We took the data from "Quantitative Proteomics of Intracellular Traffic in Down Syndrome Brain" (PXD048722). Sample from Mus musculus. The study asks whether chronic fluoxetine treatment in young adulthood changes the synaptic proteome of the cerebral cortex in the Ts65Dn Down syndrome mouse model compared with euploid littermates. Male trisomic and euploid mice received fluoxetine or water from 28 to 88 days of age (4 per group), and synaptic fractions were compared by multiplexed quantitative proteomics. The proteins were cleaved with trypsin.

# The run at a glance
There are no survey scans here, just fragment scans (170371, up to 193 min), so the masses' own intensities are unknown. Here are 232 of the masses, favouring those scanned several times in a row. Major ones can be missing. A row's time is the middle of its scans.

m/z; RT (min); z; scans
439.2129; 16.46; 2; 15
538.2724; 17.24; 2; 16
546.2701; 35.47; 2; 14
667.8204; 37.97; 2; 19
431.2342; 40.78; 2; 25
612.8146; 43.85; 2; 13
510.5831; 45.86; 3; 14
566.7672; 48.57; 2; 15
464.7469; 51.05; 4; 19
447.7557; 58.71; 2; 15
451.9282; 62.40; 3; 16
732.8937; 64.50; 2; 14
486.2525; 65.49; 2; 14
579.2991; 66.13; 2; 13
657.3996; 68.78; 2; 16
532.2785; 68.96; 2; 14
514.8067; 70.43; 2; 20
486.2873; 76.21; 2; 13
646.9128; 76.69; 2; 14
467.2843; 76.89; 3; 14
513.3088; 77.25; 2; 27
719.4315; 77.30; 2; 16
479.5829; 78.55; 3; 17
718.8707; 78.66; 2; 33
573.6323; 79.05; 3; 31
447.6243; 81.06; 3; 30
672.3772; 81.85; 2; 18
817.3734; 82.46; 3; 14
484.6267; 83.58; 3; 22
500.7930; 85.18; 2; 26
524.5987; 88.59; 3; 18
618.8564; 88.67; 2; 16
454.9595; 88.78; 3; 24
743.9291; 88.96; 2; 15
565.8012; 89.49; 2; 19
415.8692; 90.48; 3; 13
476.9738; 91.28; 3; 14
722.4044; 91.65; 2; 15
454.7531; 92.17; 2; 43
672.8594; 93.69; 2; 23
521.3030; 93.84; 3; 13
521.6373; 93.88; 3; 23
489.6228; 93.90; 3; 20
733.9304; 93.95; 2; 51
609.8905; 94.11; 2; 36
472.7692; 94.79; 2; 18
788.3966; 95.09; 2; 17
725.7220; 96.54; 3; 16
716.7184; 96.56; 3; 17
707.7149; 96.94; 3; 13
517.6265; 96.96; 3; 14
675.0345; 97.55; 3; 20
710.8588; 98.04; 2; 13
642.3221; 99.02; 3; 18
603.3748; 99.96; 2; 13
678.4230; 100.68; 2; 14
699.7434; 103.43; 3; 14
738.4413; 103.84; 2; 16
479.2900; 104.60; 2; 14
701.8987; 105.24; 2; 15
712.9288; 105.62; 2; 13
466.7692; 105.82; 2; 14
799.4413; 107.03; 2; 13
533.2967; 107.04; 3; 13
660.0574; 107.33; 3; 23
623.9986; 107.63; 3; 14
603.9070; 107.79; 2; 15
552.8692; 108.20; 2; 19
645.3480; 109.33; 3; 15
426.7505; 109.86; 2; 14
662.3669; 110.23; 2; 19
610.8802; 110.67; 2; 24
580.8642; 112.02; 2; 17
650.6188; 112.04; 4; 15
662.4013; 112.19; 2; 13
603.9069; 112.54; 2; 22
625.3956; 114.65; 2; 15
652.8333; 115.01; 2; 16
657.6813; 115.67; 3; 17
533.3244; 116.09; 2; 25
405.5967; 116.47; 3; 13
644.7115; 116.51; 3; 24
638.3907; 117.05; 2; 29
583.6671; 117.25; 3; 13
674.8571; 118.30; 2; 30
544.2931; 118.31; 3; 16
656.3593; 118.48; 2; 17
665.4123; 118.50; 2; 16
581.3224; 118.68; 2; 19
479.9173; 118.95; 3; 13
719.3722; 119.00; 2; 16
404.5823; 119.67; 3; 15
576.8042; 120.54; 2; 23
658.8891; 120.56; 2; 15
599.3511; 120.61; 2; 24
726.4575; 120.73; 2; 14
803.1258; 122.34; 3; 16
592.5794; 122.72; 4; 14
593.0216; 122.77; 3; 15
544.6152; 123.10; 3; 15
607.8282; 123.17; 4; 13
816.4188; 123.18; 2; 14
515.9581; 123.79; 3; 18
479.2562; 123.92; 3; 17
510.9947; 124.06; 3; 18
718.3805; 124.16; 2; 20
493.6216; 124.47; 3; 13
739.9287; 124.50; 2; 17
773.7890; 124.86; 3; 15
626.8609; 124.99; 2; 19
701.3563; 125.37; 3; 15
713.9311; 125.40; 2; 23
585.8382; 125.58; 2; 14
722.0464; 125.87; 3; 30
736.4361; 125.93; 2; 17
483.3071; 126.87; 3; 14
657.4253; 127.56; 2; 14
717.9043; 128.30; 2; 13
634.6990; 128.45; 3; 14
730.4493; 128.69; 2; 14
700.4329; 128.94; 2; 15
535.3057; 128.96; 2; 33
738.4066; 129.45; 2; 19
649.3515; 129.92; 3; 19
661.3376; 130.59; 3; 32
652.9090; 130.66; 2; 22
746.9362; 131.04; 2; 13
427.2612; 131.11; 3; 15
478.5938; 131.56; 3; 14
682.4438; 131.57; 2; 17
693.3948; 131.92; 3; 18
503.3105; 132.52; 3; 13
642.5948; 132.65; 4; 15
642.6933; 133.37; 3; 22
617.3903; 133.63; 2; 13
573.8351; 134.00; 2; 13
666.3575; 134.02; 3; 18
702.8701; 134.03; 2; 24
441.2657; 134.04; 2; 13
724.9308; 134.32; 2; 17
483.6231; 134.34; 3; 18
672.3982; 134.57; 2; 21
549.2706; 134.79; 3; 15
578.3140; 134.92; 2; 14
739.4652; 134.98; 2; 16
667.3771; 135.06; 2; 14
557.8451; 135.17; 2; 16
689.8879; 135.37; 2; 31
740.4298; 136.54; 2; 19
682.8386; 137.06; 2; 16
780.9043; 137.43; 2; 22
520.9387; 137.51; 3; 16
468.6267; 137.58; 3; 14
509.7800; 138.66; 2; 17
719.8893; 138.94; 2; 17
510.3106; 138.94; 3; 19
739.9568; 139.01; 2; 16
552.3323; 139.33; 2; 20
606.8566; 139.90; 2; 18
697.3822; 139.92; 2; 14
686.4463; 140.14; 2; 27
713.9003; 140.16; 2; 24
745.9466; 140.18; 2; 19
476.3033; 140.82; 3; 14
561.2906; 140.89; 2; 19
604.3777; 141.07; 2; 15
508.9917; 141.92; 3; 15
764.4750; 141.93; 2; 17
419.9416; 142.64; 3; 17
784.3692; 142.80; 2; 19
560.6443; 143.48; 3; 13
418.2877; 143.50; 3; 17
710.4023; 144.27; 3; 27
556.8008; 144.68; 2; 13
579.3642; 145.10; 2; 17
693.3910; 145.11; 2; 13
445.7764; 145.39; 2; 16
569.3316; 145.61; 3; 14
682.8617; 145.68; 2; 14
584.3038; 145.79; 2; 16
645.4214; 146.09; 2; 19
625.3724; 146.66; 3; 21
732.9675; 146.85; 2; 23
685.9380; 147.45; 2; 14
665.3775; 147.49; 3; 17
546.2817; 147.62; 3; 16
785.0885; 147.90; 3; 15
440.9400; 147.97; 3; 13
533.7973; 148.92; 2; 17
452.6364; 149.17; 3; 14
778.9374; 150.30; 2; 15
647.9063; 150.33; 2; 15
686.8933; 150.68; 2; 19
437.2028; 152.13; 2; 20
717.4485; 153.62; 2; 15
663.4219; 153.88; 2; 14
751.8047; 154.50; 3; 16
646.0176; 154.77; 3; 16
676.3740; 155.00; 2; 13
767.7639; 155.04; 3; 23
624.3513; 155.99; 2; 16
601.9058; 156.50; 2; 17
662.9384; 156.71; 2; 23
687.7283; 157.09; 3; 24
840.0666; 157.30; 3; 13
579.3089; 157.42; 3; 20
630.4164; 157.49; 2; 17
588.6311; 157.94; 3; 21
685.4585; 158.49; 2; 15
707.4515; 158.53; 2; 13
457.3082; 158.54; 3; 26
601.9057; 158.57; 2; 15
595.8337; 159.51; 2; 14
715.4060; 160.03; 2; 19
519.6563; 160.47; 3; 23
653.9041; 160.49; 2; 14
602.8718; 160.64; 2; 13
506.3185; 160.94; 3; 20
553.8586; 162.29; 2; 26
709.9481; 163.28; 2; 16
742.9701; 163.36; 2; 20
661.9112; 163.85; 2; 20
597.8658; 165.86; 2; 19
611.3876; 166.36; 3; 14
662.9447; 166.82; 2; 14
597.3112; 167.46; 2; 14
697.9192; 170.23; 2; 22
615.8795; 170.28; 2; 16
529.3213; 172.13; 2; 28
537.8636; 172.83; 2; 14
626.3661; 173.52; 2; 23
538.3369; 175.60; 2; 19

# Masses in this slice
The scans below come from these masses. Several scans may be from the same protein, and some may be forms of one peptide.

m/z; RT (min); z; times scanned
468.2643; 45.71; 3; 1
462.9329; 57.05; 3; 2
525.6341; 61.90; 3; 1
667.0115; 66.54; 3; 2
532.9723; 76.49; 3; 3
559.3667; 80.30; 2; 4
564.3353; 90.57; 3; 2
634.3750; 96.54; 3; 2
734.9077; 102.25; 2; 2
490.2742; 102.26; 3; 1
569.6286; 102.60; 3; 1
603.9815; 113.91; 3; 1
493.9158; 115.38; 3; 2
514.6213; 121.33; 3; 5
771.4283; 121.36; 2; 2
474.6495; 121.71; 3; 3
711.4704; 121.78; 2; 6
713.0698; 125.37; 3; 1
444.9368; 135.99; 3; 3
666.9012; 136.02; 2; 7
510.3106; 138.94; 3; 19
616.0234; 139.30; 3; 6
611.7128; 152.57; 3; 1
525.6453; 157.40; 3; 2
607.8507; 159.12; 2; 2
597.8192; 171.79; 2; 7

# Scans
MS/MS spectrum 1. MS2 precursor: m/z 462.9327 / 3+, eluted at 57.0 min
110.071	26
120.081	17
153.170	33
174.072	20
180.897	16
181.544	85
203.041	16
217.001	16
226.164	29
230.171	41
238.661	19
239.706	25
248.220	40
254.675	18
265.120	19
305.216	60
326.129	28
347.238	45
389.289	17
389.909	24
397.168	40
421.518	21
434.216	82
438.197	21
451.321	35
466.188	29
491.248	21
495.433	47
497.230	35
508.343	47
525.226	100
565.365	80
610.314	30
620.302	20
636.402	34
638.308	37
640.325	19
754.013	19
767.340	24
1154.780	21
Peak identities: 451.321 is y1, 226.164 is y1^2, 508.343 is y2, 254.675 is y2^2, 565.365 is y3, 636.402 is y4, 326.129 is b3, 397.168 is b4, 525.226 is b6, 638.308 is b7, 620.302 is b7-H2O, 497.230 is a6, 610.314 is a7, 110.071 is Imm-H, 305.216 is intact tag
Proposed peptide: MGHAGAIIAGGK(tmtpro) [confident]

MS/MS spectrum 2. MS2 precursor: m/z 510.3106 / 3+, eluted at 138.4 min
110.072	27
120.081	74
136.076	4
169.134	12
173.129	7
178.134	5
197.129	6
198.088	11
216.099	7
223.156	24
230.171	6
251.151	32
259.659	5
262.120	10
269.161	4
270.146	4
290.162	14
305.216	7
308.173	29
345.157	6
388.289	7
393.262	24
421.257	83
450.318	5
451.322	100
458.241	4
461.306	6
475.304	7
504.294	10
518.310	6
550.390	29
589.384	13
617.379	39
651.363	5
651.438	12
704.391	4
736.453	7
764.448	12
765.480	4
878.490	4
Peak identities: 451.322 is y1, 550.390 is y2, 651.438 is y3, 765.480 is y4, 251.151 is b2, 308.173 is b3, 421.257 is b4, 518.310 is b5, 259.659 is b5^2, 617.379 is b6, 764.448 is b7, 878.490 is b8, 290.162 is b3-H2O, 223.156 is a2, 393.262 is a4, 589.384 is a6, 736.453 is a7, 169.134 is int(PV-CO), 197.129 is int(PV), 198.088 is int(NT-H2O), 216.099 is int(NT), 262.120 is int(FN), 458.241 is int(PVFN), 110.072 is Imm-H, 120.081 is Imm-F, 305.216 is intact tag
Proposed peptide: HLGLPVFNTVK(tmtpro) [confident]

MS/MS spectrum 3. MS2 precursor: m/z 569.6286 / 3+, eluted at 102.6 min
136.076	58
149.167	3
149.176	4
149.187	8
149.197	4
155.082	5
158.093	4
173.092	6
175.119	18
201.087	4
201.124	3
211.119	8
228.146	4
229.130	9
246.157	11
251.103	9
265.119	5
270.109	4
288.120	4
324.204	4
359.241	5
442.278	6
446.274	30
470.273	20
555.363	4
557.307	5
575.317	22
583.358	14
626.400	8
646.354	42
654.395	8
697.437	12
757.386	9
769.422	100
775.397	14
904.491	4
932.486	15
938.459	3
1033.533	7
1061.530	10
Peak identities: 175.119 is y1, 246.157 is y2, 359.241 is y3, 446.274 is y4, 575.317 is y5, 646.354 is y6, 775.397 is y7, 938.459 is y8, 228.146 is b2, 470.273 is b4, 583.358 is b5, 654.395 is b6, 769.422 is b7, 932.486 is b8, 1061.530 is b9, 158.093 is y1-NH3, 229.130 is y2-NH3, 557.307 is y5-H2O, 757.386 is y7-H2O, 211.119 is b2-NH3, 324.204 is b3-NH3, 442.278 is a4, 555.363 is a5, 626.400 is a6, 904.491 is a8, 1033.533 is a9, 173.092 is int(EA-CO), 201.087 is int(EA), 201.124 is int(SL), 270.109 is int(AES-H2O), 288.120 is int(AES), 136.076 is Imm-Y
Proposed peptide: ARLELADYEAESLAR [confident]

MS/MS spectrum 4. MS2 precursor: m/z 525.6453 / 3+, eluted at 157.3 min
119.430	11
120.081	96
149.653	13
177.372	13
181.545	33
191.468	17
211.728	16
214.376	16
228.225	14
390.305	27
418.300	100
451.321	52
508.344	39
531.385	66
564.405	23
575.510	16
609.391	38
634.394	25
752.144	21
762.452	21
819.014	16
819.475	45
Peak identities: 451.321 is y1, 508.344 is y2, 609.391 is y3, 418.300 is b1, 531.385 is b2, 634.394 is b3, 762.452 is b4, 819.475 is b5, 390.305 is a1, 120.081 is Imm-F
Proposed peptide: (tmtpro)-IICQGFTGK(tmtpro) [confident]

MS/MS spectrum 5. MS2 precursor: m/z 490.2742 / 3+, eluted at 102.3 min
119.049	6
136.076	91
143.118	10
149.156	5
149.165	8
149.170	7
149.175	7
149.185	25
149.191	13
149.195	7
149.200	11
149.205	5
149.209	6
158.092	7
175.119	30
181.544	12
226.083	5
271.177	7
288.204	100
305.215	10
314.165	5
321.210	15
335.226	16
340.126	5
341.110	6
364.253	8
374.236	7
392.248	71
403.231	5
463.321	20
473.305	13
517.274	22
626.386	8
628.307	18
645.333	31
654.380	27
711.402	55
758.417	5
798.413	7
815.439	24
Peak identities: 175.119 is y1, 288.204 is y2, 403.231 is y3, 517.274 is y4, 645.333 is y5, 758.417 is y6, 815.439 is y7, 392.248 is b1, 654.380 is b3, 711.402 is b4, 158.092 is y1-NH3, 271.177 is y2-NH3, 628.307 is y5-NH3, 314.165 is y5-H2O^2, 798.413 is y7-NH3, 473.305 is b2-H2O, 364.253 is a1, 463.321 is a2, 626.386 is a3, 136.076 is Imm-Y, 305.215 is intact tag
Proposed peptide: (tmtpro)-SVYGLQNDIR [confident]

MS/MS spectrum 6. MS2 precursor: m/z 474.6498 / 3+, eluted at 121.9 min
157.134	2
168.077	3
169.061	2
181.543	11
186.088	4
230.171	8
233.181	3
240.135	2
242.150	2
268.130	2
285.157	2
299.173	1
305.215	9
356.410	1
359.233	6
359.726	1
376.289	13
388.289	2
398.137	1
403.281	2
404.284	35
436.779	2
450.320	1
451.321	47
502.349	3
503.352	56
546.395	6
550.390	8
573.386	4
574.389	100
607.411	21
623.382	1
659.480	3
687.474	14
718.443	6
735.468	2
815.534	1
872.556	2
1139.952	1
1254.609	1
Peak identities: 451.321 is y1, 550.390 is y2, 607.411 is y3, 735.468 is y4, 404.284 is b1, 503.352 is b2, 574.389 is b3, 687.474 is b4, 815.534 is b5, 872.556 is b6, 718.443 is y4-NH3, 359.726 is y4-NH3^2, 376.289 is a1, 546.395 is a3, 659.480 is a4, 186.088 is int(QG), 242.150 is int(IQ), 285.157 is int(QGV), 299.173 is int(IQG), 305.215 is intact tag
Proposed peptide: (tmtpro)-VVAIQGVK(tmtpro) [confident]

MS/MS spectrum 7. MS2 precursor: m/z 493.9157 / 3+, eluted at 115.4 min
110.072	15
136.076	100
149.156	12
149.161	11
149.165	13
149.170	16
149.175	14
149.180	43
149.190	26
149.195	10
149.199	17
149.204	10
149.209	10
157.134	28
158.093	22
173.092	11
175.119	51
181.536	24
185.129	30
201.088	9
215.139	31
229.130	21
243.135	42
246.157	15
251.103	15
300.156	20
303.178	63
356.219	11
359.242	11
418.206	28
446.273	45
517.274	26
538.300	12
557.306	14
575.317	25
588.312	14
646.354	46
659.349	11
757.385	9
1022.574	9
Compared with scan 3, this peptide measures about 227.14 Da lighter. Recurring here: that scan's y1, y2, y3, y4, y5 and y6. Shifted by that mass: scan 3's b4 to 243.135 (b2 here), b5 to 356.219 (b3 here).
Peak identities: 175.119 is y1, 246.157 is y2, 359.242 is y3, 446.273 is y4, 575.317 is y5, 646.354 is y6, 243.135 is b2, 356.219 is b3, 158.093 is y1-NH3, 229.130 is y2-NH3, 557.306 is y5-H2O, 757.385 is y7-H2O, 215.139 is a2, 157.134 is int(LA-CO), 173.092 is int(EA-CO), 185.129 is int(LA), 201.088 is int(EA), 300.156 is int(LAD), 136.076 is Imm-Y
Proposed peptide: LELADYEAESLAR [confident]

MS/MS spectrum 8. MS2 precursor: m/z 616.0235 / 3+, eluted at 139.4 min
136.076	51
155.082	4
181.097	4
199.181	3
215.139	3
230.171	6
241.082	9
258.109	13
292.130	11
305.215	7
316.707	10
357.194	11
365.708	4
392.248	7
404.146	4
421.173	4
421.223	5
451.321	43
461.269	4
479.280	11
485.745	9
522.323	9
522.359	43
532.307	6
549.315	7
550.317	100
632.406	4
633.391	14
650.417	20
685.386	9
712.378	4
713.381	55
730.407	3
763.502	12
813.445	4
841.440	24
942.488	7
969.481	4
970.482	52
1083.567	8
Peak identities: 451.321 is y1, 522.359 is y2, 650.417 is y3, 763.502 is y4, 392.248 is b1, 479.280 is b2, 550.317 is b3, 713.381 is b4, 841.440 is b5, 970.482 is b6, 1083.567 is b7, 632.406 is y3-H2O, 633.391 is y3-NH3, 461.269 is b2-H2O, 532.307 is b3-H2O, 522.323 is a3, 685.386 is a4, 813.445 is a5, 942.488 is a6, 258.109 is int(QE), 292.130 is int(YQ), 421.173 is int(YQE), 136.076 is Imm-Y, 305.215 is intact tag
Proposed peptide: (tmtpro)-SSAYQELLQAK(tmtpro) [confident]

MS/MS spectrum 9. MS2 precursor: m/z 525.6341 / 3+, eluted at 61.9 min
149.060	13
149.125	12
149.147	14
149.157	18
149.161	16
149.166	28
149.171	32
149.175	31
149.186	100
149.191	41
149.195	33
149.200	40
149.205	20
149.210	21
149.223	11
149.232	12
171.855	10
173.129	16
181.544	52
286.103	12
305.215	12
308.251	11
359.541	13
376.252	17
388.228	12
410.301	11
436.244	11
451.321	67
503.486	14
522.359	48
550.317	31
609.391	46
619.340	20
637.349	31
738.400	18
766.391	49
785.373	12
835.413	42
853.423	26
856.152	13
Peak identities: 451.321 is y1, 522.359 is y2, 609.391 is y3, 376.252 is b1, 550.317 is b3, 637.349 is b4, 766.391 is b5, 853.423 is b6, 619.340 is b4-H2O, 835.413 is b6-H2O, 738.400 is a5, 305.215 is intact tag
Proposed peptide: (tmtpro)-ASSSESLSAK(tmtpro) [confident]

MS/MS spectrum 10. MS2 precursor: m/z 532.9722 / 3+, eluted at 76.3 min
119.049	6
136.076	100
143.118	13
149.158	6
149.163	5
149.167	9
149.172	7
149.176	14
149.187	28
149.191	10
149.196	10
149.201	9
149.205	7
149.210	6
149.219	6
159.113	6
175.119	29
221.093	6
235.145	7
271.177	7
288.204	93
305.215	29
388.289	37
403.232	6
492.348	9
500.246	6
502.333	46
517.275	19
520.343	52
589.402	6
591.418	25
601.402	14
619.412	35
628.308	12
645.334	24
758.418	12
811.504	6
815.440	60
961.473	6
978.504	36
Against scan 5, the neutral mass is about 128.09 Da heavier. The peaks in common include that scan's y1, y2, y3, y4, y5, y6 and y7. Shifted by that mass: scan 5's b1 to 520.343 (b2 here).
Peak identities: 175.119 is y1, 288.204 is y2, 403.232 is y3, 517.275 is y4, 645.334 is y5, 758.418 is y6, 815.440 is y7, 978.504 is y8, 520.343 is b2, 619.412 is b3, 271.177 is y2-NH3, 500.246 is y4-NH3, 628.308 is y5-NH3, 961.473 is y8-NH3, 502.333 is b2-H2O, 601.402 is b3-H2O, 492.348 is a2, 591.418 is a3, 221.093 is int(YG), 136.076 is Imm-Y, 305.215 is intact tag
Proposed peptide: K(tmtpro)SVYGLQNDIR [likely]; alternatively (tmtpro)-KSVYGLQNDIR [unlikely]
Too few site-determining ions to place the modification firmly.

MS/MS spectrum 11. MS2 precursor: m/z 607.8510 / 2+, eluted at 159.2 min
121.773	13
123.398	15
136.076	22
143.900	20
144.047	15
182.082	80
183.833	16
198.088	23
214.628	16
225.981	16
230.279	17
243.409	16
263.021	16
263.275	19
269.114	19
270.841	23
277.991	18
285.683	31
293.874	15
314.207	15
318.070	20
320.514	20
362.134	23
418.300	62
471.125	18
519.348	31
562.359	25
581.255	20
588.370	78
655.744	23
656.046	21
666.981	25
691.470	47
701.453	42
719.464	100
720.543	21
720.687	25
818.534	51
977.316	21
Peak identities: 182.082 is y1, 269.114 is y2, 418.300 is b1, 519.348 is b2, 719.464 is b4, 818.534 is b5, 588.370 is b3-H2O, 701.453 is b4-H2O, 691.470 is a4, 136.076 is Imm-Y
Proposed peptide: (tmtpro)-LTSLVQSY [confident]

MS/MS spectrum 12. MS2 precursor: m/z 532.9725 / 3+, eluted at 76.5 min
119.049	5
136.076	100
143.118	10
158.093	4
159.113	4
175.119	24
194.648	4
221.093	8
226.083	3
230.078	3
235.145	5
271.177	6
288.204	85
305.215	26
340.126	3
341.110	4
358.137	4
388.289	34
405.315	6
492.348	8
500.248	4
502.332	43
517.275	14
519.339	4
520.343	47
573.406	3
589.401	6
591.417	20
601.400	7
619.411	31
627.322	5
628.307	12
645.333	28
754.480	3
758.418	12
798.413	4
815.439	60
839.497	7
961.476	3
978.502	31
Against scan 5, the neutral mass is about 128.09 Da heavier. The peaks in common include that scan's y1, y2, y4, y5, y6 and y7. Moved by the same mass: that scan's b1 to 520.343 (b2 here), b4 to 839.497 (b5 here).
Peak identities: 175.119 is y1, 288.204 is y2, 517.275 is y4, 645.333 is y5, 758.418 is y6, 815.439 is y7, 978.502 is y8, 520.343 is b2, 619.411 is b3, 839.497 is b5, 158.093 is y1-NH3, 271.177 is y2-NH3, 500.248 is y4-NH3, 627.322 is y5-H2O, 628.307 is y5-NH3, 798.413 is y7-NH3, 961.476 is y8-NH3, 502.332 is b2-H2O, 601.400 is b3-H2O, 405.315 is a1, 492.348 is a2, 591.417 is a3, 221.093 is int(YG), 230.078 is int(ND), 358.137 is int(QND), 136.076 is Imm-Y, 305.215 is intact tag
Proposed peptide: K(tmtpro)SVYGLQNDIR [possible]; alternatively (tmtpro)-KSVYGLQNDIR [possible]
Too few site-determining ions to place the modification firmly.

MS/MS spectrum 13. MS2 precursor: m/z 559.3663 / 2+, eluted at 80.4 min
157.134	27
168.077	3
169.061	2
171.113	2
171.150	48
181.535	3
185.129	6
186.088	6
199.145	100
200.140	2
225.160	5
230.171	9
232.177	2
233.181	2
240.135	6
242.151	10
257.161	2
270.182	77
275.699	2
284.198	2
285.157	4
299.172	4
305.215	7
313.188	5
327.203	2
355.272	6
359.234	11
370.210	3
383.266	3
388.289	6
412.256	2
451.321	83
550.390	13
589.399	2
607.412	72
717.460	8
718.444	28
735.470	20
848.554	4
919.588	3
Against scan 6, this peptide measures about 304.21 Da lighter. Shared peaks include that scan's y1, y2, y3 and y4. Moved by the same mass: scan 6's b2 to 199.145, b3 to 270.182, b4 to 383.266.
Peak identities: 451.321 is y1, 550.390 is y2, 607.412 is y3, 735.470 is y4, 848.554 is y5, 919.588 is y6, 199.145 is b2, 270.182 is b3, 383.266 is b4, 589.399 is y3-H2O, 717.460 is y4-H2O, 718.444 is y4-NH3, 171.150 is a2, 355.272 is a4, 157.134 is int(AI-CO), 171.113 is int(VA), 185.129 is int(AI), 186.088 is int(QG), 242.151 is int(IQ), 284.198 is int(VAI), 285.157 is int(QGV), 299.172 is int(IQG), 313.188 is int(AIQ), 370.210 is int(AIQG), 412.256 is int(VAIQ), 305.215 is intact tag
Proposed peptide: VVAIQGVK(tmtpro) [confident]

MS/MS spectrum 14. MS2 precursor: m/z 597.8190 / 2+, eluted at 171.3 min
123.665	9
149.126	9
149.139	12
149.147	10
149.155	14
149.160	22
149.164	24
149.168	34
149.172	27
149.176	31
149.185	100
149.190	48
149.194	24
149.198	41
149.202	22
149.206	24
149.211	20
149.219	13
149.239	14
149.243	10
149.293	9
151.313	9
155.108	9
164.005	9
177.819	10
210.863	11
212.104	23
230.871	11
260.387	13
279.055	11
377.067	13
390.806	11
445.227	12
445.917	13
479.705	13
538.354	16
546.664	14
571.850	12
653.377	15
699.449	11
Peak identities: nothing assigned
Proposed peptide: not identified

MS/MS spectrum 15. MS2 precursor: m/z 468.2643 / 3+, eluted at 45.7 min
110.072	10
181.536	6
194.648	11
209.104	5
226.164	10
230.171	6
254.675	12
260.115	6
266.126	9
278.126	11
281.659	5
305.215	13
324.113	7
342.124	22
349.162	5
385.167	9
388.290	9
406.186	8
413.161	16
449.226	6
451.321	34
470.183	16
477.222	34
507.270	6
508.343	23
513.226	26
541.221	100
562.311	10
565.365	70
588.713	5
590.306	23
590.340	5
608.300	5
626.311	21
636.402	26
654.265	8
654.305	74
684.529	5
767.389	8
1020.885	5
Against scan 1, the neutral mass is about 15.99 Da heavier. The peaks in common include scan 1's y1, y1^2, y2, y2^2, y3 and y4. Shifted by that mass: scan 1's b3 to 342.124, b4 to 413.161, b6 to 541.221, b7 to 654.305.
Peak identities: 451.321 is y1, 226.164 is y1^2, 508.343 is y2, 254.675 is y2^2, 565.365 is y3, 636.402 is y4, 342.124 is b3, 413.161 is b4, 470.183 is b5, 541.221 is b6, 654.305 is b7, 767.389 is b8, 278.126 is b3-CH4SO, 324.113 is b3-H2O, 349.162 is b4-CH4SO, 406.186 is b5-CH4SO, 477.222 is b6-CH4SO, 590.306 is b7-CH4SO, 385.167 is a4, 513.226 is a6, 626.311 is a7, 209.104 is int(HA), 266.126 is int(GHA), 110.072 is Imm-H, 305.215 is intact tag
Proposed peptide: M(ox)GHAGAIIAGGK(tmtpro) [confident]

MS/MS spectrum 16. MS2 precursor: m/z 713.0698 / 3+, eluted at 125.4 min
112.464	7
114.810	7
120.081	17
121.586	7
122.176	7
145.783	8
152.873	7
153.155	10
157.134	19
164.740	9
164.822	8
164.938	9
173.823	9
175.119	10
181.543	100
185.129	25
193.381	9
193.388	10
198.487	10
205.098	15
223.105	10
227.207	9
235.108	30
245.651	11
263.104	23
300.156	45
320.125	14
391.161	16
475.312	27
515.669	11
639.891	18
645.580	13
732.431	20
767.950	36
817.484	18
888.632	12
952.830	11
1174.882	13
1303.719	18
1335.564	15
Peak identities: nothing assigned
Proposed peptide: not identified

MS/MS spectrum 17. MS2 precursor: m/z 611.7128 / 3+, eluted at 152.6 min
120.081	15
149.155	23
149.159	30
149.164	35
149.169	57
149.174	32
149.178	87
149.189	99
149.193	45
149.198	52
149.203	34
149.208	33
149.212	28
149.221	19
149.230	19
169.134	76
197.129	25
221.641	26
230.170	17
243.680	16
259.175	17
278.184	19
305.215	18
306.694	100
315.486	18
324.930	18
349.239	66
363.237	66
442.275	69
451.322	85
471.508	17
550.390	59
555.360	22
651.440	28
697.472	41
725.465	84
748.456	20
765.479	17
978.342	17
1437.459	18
Compared with scan 2, the neutral mass is about 304.21 Da heavier. Shared peaks include scan 2's y1, y2, y3 and y4. Shifted by that mass: scan 2's b2 to 555.360, b4 to 725.465.
Peak identities: 451.322 is y1, 550.390 is y2, 651.440 is y3, 765.479 is y4, 442.275 is b1, 221.641 is b1^2, 555.360 is b2, 278.184 is b2^2, 306.694 is b3^2, 725.465 is b4, 363.237 is b4^2, 748.456 is y4-NH3, 697.472 is a4, 120.081 is Imm-F, 305.215 is intact tag
Proposed peptide: (tmtpro)-HLGLPVFNTVK(tmtpro) [confident]

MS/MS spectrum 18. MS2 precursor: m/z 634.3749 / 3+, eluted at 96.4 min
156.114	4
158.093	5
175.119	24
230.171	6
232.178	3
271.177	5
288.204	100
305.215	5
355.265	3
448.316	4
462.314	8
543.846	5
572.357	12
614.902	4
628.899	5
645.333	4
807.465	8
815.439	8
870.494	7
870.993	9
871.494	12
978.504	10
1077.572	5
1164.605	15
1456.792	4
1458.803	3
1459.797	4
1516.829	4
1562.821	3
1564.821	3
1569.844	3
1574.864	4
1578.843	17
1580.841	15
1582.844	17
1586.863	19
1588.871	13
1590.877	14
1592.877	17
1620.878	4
Against scan 5, this peptide measures about 432.30 Da heavier. Recurring here: that scan's y1, y2, y5 and y7.
Peak identities: 175.119 is y1, 288.204 is y2, 645.333 is y5, 815.439 is y7, 978.504 is y8, 1077.572 is y9, 1164.605 is y10, 462.314 is b3^2, 543.846 is b4^2, 572.357 is b5^2, 628.899 is b6^2, 807.465 is b9^2, 158.093 is y1-NH3, 271.177 is y2-NH3, 305.215 is intact tag
Proposed peptide: (tmtpro)-K(tmtpro)SVYGLQNDIR [confident]

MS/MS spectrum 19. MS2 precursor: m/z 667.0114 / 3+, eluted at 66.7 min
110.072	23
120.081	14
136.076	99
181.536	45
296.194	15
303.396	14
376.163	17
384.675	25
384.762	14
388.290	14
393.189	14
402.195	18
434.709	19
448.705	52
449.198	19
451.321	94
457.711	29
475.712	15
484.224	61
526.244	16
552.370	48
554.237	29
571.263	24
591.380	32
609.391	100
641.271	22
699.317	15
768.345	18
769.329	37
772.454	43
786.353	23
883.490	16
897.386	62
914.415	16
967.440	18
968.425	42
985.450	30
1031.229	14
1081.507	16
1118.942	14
Peak identities: 451.321 is y1, 552.370 is y2, 609.391 is y3, 772.454 is y4, 571.263 is b5, 786.353 is b7, 914.415 is b8, 457.711 is b8^2, 985.450 is b9, 591.380 is y3-H2O, 296.194 is y3-H2O^2, 883.490 is y5-H2O, 554.237 is b5-NH3, 641.271 is b6-NH3, 768.345 is b7-H2O, 769.329 is b7-NH3, 384.675 is b7-H2O^2, 897.386 is b8-NH3, 448.705 is b8-H2O^2, 449.198 is b8-NH3^2, 967.440 is b9-H2O, 968.425 is b9-NH3, 484.224 is b9-H2O^2, 1081.507 is b10-NH3, 110.072 is Imm-H, 120.081 is Imm-F, 136.076 is Imm-Y
Proposed peptide: QGTFHSQQALEYGTK(tmtpro) [confident]

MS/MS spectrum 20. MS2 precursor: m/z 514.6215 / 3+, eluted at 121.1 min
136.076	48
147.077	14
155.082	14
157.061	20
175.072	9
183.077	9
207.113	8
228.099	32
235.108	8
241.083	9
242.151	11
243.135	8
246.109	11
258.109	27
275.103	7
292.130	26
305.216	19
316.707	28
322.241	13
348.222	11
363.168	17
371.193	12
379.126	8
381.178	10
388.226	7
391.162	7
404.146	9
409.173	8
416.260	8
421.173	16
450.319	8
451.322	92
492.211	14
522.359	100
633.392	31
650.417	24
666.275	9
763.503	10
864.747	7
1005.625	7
Relative to scan 8, the neutral mass is about 304.21 Da lighter. Shared peaks include scan 8's y1, y2, y3 and y4. Moved by the same mass: scan 8's b2 to 175.072, b3 to 246.109, b4 to 409.173, b6 to 666.275.
Peak identities: 451.322 is y1, 522.359 is y2, 650.417 is y3, 763.503 is y4, 1005.625 is y6, 175.072 is b2, 246.109 is b3, 409.173 is b4, 666.275 is b6, 633.392 is y3-NH3, 157.061 is b2-H2O, 228.099 is b3-H2O, 391.162 is b4-H2O, 147.077 is a2, 381.178 is a4, 207.113 is int(AY-CO), 235.108 is int(AY), 242.151 is int(LQ), 243.135 is int(EL), 258.109 is int(QE), 292.130 is int(YQ), 363.168 is int(AYQ), 371.193 is int(QEL), 421.173 is int(YQE), 492.211 is int(AYQE), 136.076 is Imm-Y, 305.216 is intact tag
Proposed peptide: SSAYQELLQAK(tmtpro) [confident]

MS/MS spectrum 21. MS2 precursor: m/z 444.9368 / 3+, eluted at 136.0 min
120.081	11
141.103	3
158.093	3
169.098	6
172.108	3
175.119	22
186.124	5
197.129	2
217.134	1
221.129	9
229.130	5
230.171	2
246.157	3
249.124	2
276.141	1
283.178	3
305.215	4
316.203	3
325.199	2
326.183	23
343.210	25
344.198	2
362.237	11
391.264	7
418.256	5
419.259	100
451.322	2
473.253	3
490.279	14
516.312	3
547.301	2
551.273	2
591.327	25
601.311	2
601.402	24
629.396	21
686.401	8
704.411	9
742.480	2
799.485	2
Peak identities: 175.119 is y1, 246.157 is y2, 343.210 is y3, 172.108 is y3^2, 490.279 is y4, 591.327 is y5, 704.411 is y6, 362.237 is b1, 419.259 is b2, 516.312 is b3, 629.396 is b4, 742.480 is b5, 158.093 is y1-NH3, 229.130 is y2-NH3, 325.199 is y3-H2O, 326.183 is y3-NH3, 473.253 is y4-NH3, 686.401 is y6-H2O, 344.198 is y6-NH3^2, 799.485 is y7-H2O, 391.264 is a2, 601.402 is a4, 141.103 is int(PA-CO), 169.098 is int(PA), 221.129 is int(TF-CO), 249.124 is int(TF), 120.081 is Imm-F, 305.215 is intact tag
Proposed peptide: (tmtpro)-GGPILTFPAR [confident]

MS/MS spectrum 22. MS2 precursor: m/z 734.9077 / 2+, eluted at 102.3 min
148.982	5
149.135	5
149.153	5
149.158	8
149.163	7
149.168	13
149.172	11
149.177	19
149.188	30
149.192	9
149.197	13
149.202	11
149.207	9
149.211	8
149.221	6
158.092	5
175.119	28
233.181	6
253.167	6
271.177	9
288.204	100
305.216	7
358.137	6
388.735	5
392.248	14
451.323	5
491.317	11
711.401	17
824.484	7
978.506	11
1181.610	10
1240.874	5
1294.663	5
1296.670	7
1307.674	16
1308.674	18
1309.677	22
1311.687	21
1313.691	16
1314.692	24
The same neutral mass as scan 5, in a different charge state and at about the same time. Recurring here: that scan's b1, b4, y1 and y2.
Peak identities: 175.119 is y1, 288.204 is y2, 978.506 is y8, 392.248 is b1, 491.317 is b2, 711.401 is b4, 824.484 is b5, 1181.610 is b8, 158.092 is y1-NH3, 271.177 is y2-NH3, 358.137 is int(QND), 305.216 is intact tag
Proposed peptide: (tmtpro)-SVYGLQNDIR [confident]

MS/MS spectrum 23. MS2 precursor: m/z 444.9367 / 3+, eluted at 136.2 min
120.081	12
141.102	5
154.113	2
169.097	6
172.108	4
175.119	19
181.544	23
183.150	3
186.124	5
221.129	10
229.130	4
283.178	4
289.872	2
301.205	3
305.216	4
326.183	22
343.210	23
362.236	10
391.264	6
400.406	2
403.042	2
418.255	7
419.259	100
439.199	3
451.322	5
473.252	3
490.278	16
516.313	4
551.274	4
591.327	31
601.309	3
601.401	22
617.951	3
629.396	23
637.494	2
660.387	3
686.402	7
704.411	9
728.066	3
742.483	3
Same precursor as scan 21 and at about the same time. The peaks in common include scan 21's b4, b5, y1, y3, y3^2, y4, y5 and y6.
Peak identities: 175.119 is y1, 343.210 is y3, 172.108 is y3^2, 490.278 is y4, 591.327 is y5, 704.411 is y6, 362.236 is b1, 419.259 is b2, 516.313 is b3, 629.396 is b4, 742.483 is b5, 229.130 is y2-NH3, 326.183 is y3-NH3, 473.252 is y4-NH3, 686.402 is y6-H2O, 391.264 is a2, 601.401 is a4, 141.102 is int(PA-CO), 169.097 is int(PA), 120.081 is Imm-F, 305.216 is intact tag
Proposed peptide: (tmtpro)-GGPILTFPAR [confident]

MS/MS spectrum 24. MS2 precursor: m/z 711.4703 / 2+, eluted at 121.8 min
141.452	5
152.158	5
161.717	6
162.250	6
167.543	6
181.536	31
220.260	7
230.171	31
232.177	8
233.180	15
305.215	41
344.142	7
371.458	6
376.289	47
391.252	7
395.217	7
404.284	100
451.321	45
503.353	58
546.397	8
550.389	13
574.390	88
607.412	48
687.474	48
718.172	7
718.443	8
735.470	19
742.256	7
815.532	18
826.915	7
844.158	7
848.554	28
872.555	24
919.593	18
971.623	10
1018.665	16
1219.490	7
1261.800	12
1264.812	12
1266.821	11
Same neutral mass as scan 6, at another charge and at about the same time. Shared peaks include scan 6's b3, b4, b5, b6, y1, y2, y3 and y4.
Peak identities: 451.321 is y1, 550.389 is y2, 607.412 is y3, 735.470 is y4, 848.554 is y5, 919.593 is y6, 1018.665 is y7, 404.284 is b1, 503.353 is b2, 574.390 is b3, 687.474 is b4, 815.532 is b5, 872.555 is b6, 971.623 is b7, 718.443 is y4-NH3, 376.289 is a1, 546.397 is a3, 305.215 is intact tag
Proposed peptide: (tmtpro)-VVAIQGVK(tmtpro) [confident]

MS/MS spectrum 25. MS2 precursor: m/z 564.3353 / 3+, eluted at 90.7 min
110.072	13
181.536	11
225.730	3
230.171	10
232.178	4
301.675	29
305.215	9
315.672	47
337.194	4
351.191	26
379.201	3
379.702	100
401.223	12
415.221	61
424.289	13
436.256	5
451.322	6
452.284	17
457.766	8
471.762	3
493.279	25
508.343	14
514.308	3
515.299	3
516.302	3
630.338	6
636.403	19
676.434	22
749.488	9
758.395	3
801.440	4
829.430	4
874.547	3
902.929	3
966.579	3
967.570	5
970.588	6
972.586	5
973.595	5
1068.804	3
Against scan 1, this peptide measures about 304.21 Da heavier. Recurring here: that scan's y1, y2 and y4. Shifted by that mass: scan 1's b3 to 630.338, b6 to 829.430.
Peak identities: 451.322 is y1, 508.343 is y2, 636.403 is y4, 749.488 is y5, 436.256 is b1, 493.279 is b2, 630.338 is b3, 315.672 is b3^2, 351.191 is b4^2, 758.395 is b5, 379.702 is b5^2, 829.430 is b6, 415.221 is b6^2, 471.762 is b7^2, 973.595 is y8-NH3, 801.440 is a6, 110.072 is Imm-H, 305.215 is intact tag
Proposed peptide: (tmtpro)-MGHAGAIIAGGK(tmtpro) [confident]

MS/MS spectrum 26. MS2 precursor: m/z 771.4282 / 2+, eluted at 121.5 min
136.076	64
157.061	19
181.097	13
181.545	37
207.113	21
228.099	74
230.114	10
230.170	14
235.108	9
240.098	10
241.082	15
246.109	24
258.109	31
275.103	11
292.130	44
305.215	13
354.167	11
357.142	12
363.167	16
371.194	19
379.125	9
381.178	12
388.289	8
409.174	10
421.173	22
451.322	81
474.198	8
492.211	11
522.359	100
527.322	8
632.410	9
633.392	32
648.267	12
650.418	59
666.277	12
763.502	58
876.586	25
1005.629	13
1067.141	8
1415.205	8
The same neutral mass as scan 20, in a different charge state and at about the same time. Shared peaks include scan 20's b3, b4, b6, y1, y2, y3, y4 and y6.
Peak identities: 451.322 is y1, 522.359 is y2, 650.418 is y3, 763.502 is y4, 876.586 is y5, 1005.629 is y6, 246.109 is b3, 409.174 is b4, 666.277 is b6, 632.410 is y3-H2O, 633.392 is y3-NH3, 157.061 is b2-H2O, 228.099 is b3-H2O, 648.267 is b6-H2O, 381.178 is a4, 207.113 is int(AY-CO), 230.114 is int(QE-CO), 235.108 is int(AY), 240.098 is int(QE-H2O), 258.109 is int(QE), 292.130 is int(YQ), 363.167 is int(AYQ), 371.194 is int(QEL), 421.173 is int(YQE), 492.211 is int(AYQE), 136.076 is Imm-Y, 305.215 is intact tag
Proposed peptide: SSAYQELLQAK(tmtpro) [confident]

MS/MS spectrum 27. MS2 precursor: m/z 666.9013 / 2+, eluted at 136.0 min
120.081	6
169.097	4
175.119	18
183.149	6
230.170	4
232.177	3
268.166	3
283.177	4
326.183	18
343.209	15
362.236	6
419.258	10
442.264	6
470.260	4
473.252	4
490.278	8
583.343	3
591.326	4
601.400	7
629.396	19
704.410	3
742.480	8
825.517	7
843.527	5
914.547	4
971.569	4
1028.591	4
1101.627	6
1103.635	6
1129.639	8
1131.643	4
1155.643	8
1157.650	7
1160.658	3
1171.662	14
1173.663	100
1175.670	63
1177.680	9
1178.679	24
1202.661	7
Same neutral mass as scan 23, in a different charge state and at about the same time. The peaks in common include scan 23's b2, b4, b5, y1, y3, y4, y5 and y6.
Peak identities: 175.119 is y1, 343.209 is y3, 490.278 is y4, 591.326 is y5, 704.410 is y6, 914.547 is y8, 971.569 is y9, 362.236 is b1, 419.258 is b2, 629.396 is b4, 742.480 is b5, 843.527 is b6, 326.183 is y3-NH3, 473.252 is y4-NH3, 825.517 is b6-H2O, 601.400 is a4, 268.166 is int(GPI), 120.081 is Imm-F
Proposed peptide: (tmtpro)-GGPILTFPAR [confident]

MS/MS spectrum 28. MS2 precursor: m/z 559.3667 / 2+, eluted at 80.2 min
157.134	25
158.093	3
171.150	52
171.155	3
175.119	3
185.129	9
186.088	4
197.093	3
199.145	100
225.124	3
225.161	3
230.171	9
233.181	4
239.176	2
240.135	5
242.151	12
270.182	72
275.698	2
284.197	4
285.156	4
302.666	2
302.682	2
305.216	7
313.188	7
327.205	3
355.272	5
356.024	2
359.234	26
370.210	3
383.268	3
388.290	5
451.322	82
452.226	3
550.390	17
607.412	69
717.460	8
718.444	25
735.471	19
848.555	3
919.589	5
The same precursor as scan 13 and at about the same time. Recurring here: scan 13's b3, b4, y1, y2, y3, y4, y5 and y6.
Peak identities: 451.322 is y1, 550.390 is y2, 607.412 is y3, 735.471 is y4, 848.555 is y5, 919.589 is y6, 199.145 is b2, 270.182 is b3, 383.268 is b4, 717.460 is y4-H2O, 718.444 is y4-NH3, 171.150 is a2, 355.272 is a4, 157.134 is int(AI-CO), 158.093 is int(QG-CO), 185.129 is int(AI), 186.088 is int(QG), 242.151 is int(IQ), 284.197 is int(VAI), 285.156 is int(QGV), 313.188 is int(AIQ), 370.210 is int(AIQG), 305.216 is intact tag
Proposed peptide: VVAIQGVK(tmtpro) [confident]

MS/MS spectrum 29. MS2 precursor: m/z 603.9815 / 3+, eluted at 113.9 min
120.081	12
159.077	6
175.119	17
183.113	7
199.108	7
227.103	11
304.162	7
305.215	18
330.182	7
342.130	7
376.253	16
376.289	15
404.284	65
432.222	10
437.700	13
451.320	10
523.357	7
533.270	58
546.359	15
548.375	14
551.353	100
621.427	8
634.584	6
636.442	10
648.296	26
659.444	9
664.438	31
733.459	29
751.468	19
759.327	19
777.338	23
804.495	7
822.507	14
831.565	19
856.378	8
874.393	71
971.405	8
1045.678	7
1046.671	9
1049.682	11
Peak identities: 175.119 is y1, 304.162 is y2, 432.222 is y4, 533.270 is y5, 648.296 is y6, 777.338 is y7, 874.393 is y8, 437.700 is y8^2, 404.284 is b1, 551.353 is b2, 664.438 is b3, 751.468 is b4, 822.507 is b5, 759.327 is y7-H2O, 856.378 is y8-H2O, 971.405 is y9-NH3, 733.459 is b4-H2O, 804.495 is b5-H2O, 376.289 is a1, 523.357 is a2, 636.442 is a3, 159.077 is int(SA), 199.108 is int(PE-CO), 227.103 is int(PE), 342.130 is int(PED), 120.081 is Imm-F, 305.215 is intact tag
Proposed peptide: (tmtpro)-VFISANPEDTGAER [confident]

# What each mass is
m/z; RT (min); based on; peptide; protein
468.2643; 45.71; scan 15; M(ox)GHAGAIIAGGK(tmtpro); Suclg1
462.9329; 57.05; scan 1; MGHAGAIIAGGK(tmtpro); Suclg1
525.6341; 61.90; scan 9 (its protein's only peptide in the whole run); (tmtpro)-ASSSESLSAK(tmtpro); Kndc1 (rests on one peptide)
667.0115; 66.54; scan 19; QGTFHSQQALEYGTK(tmtpro); Suclg1
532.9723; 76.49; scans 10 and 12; K(tmtpro)SVYGLQNDIR (site uncertain); Rgs7
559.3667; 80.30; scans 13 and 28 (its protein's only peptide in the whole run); VVAIQGVK(tmtpro); Fgf14 (or a close relative) (rests on one peptide)
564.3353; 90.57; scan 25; (tmtpro)-MGHAGAIIAGGK(tmtpro); Suclg1
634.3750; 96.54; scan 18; (tmtpro)-K(tmtpro)SVYGLQNDIR; Rgs7
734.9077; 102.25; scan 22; (tmtpro)-SVYGLQNDIR; Rgs7
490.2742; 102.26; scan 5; (tmtpro)-SVYGLQNDIR; Rgs7
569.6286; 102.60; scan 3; ARLELADYEAESLAR; Rgs7
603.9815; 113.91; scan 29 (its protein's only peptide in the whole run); (tmtpro)-VFISANPEDTGAER; Nwd2 (rests on one peptide)
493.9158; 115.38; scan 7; LELADYEAESLAR; Rgs7
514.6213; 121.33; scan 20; SSAYQELLQAK(tmtpro); Rgs7
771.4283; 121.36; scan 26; SSAYQELLQAK(tmtpro); Rgs7
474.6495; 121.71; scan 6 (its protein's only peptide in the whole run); (tmtpro)-VVAIQGVK(tmtpro); Fgf14 (or a close relative) (rests on one peptide)
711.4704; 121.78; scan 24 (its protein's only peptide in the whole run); (tmtpro)-VVAIQGVK(tmtpro); Fgf14 (or a close relative) (rests on one peptide)
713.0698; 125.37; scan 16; unknown; -
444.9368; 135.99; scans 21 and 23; (tmtpro)-GGPILTFPAR; Kalrn (or a close relative)
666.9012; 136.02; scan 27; (tmtpro)-GGPILTFPAR; Kalrn (or a close relative)
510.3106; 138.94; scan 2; HLGLPVFNTVK(tmtpro); Suclg1
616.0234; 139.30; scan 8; (tmtpro)-SSAYQELLQAK(tmtpro); Rgs7
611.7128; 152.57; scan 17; (tmtpro)-HLGLPVFNTVK(tmtpro); Suclg1
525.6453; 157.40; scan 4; (tmtpro)-IICQGFTGK(tmtpro); Suclg1
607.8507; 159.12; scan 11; (tmtpro)-LTSLVQSY; Rgs7
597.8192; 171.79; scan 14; unknown; -

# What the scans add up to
- Scans 1, 2, 4, 15, 17, 19 and 25: 4 peptides of Succinate--CoA ligase [ADP/GDP-forming] subunit alpha, mitochondrial (Suclg1, Q9WUM5). These scans cover residues 58-81, 95-105 and 297-308 of its 346 residues.
- Scans 3, 5, 7, 8, 10, 11, 12, 18, 20, 22 and 26: 6 peptides of Regulator of G-protein signaling 7 (Rgs7, O54829). These scans cover residues 141-155, 228-238, 441-451 and 462-469 of its 469 residues.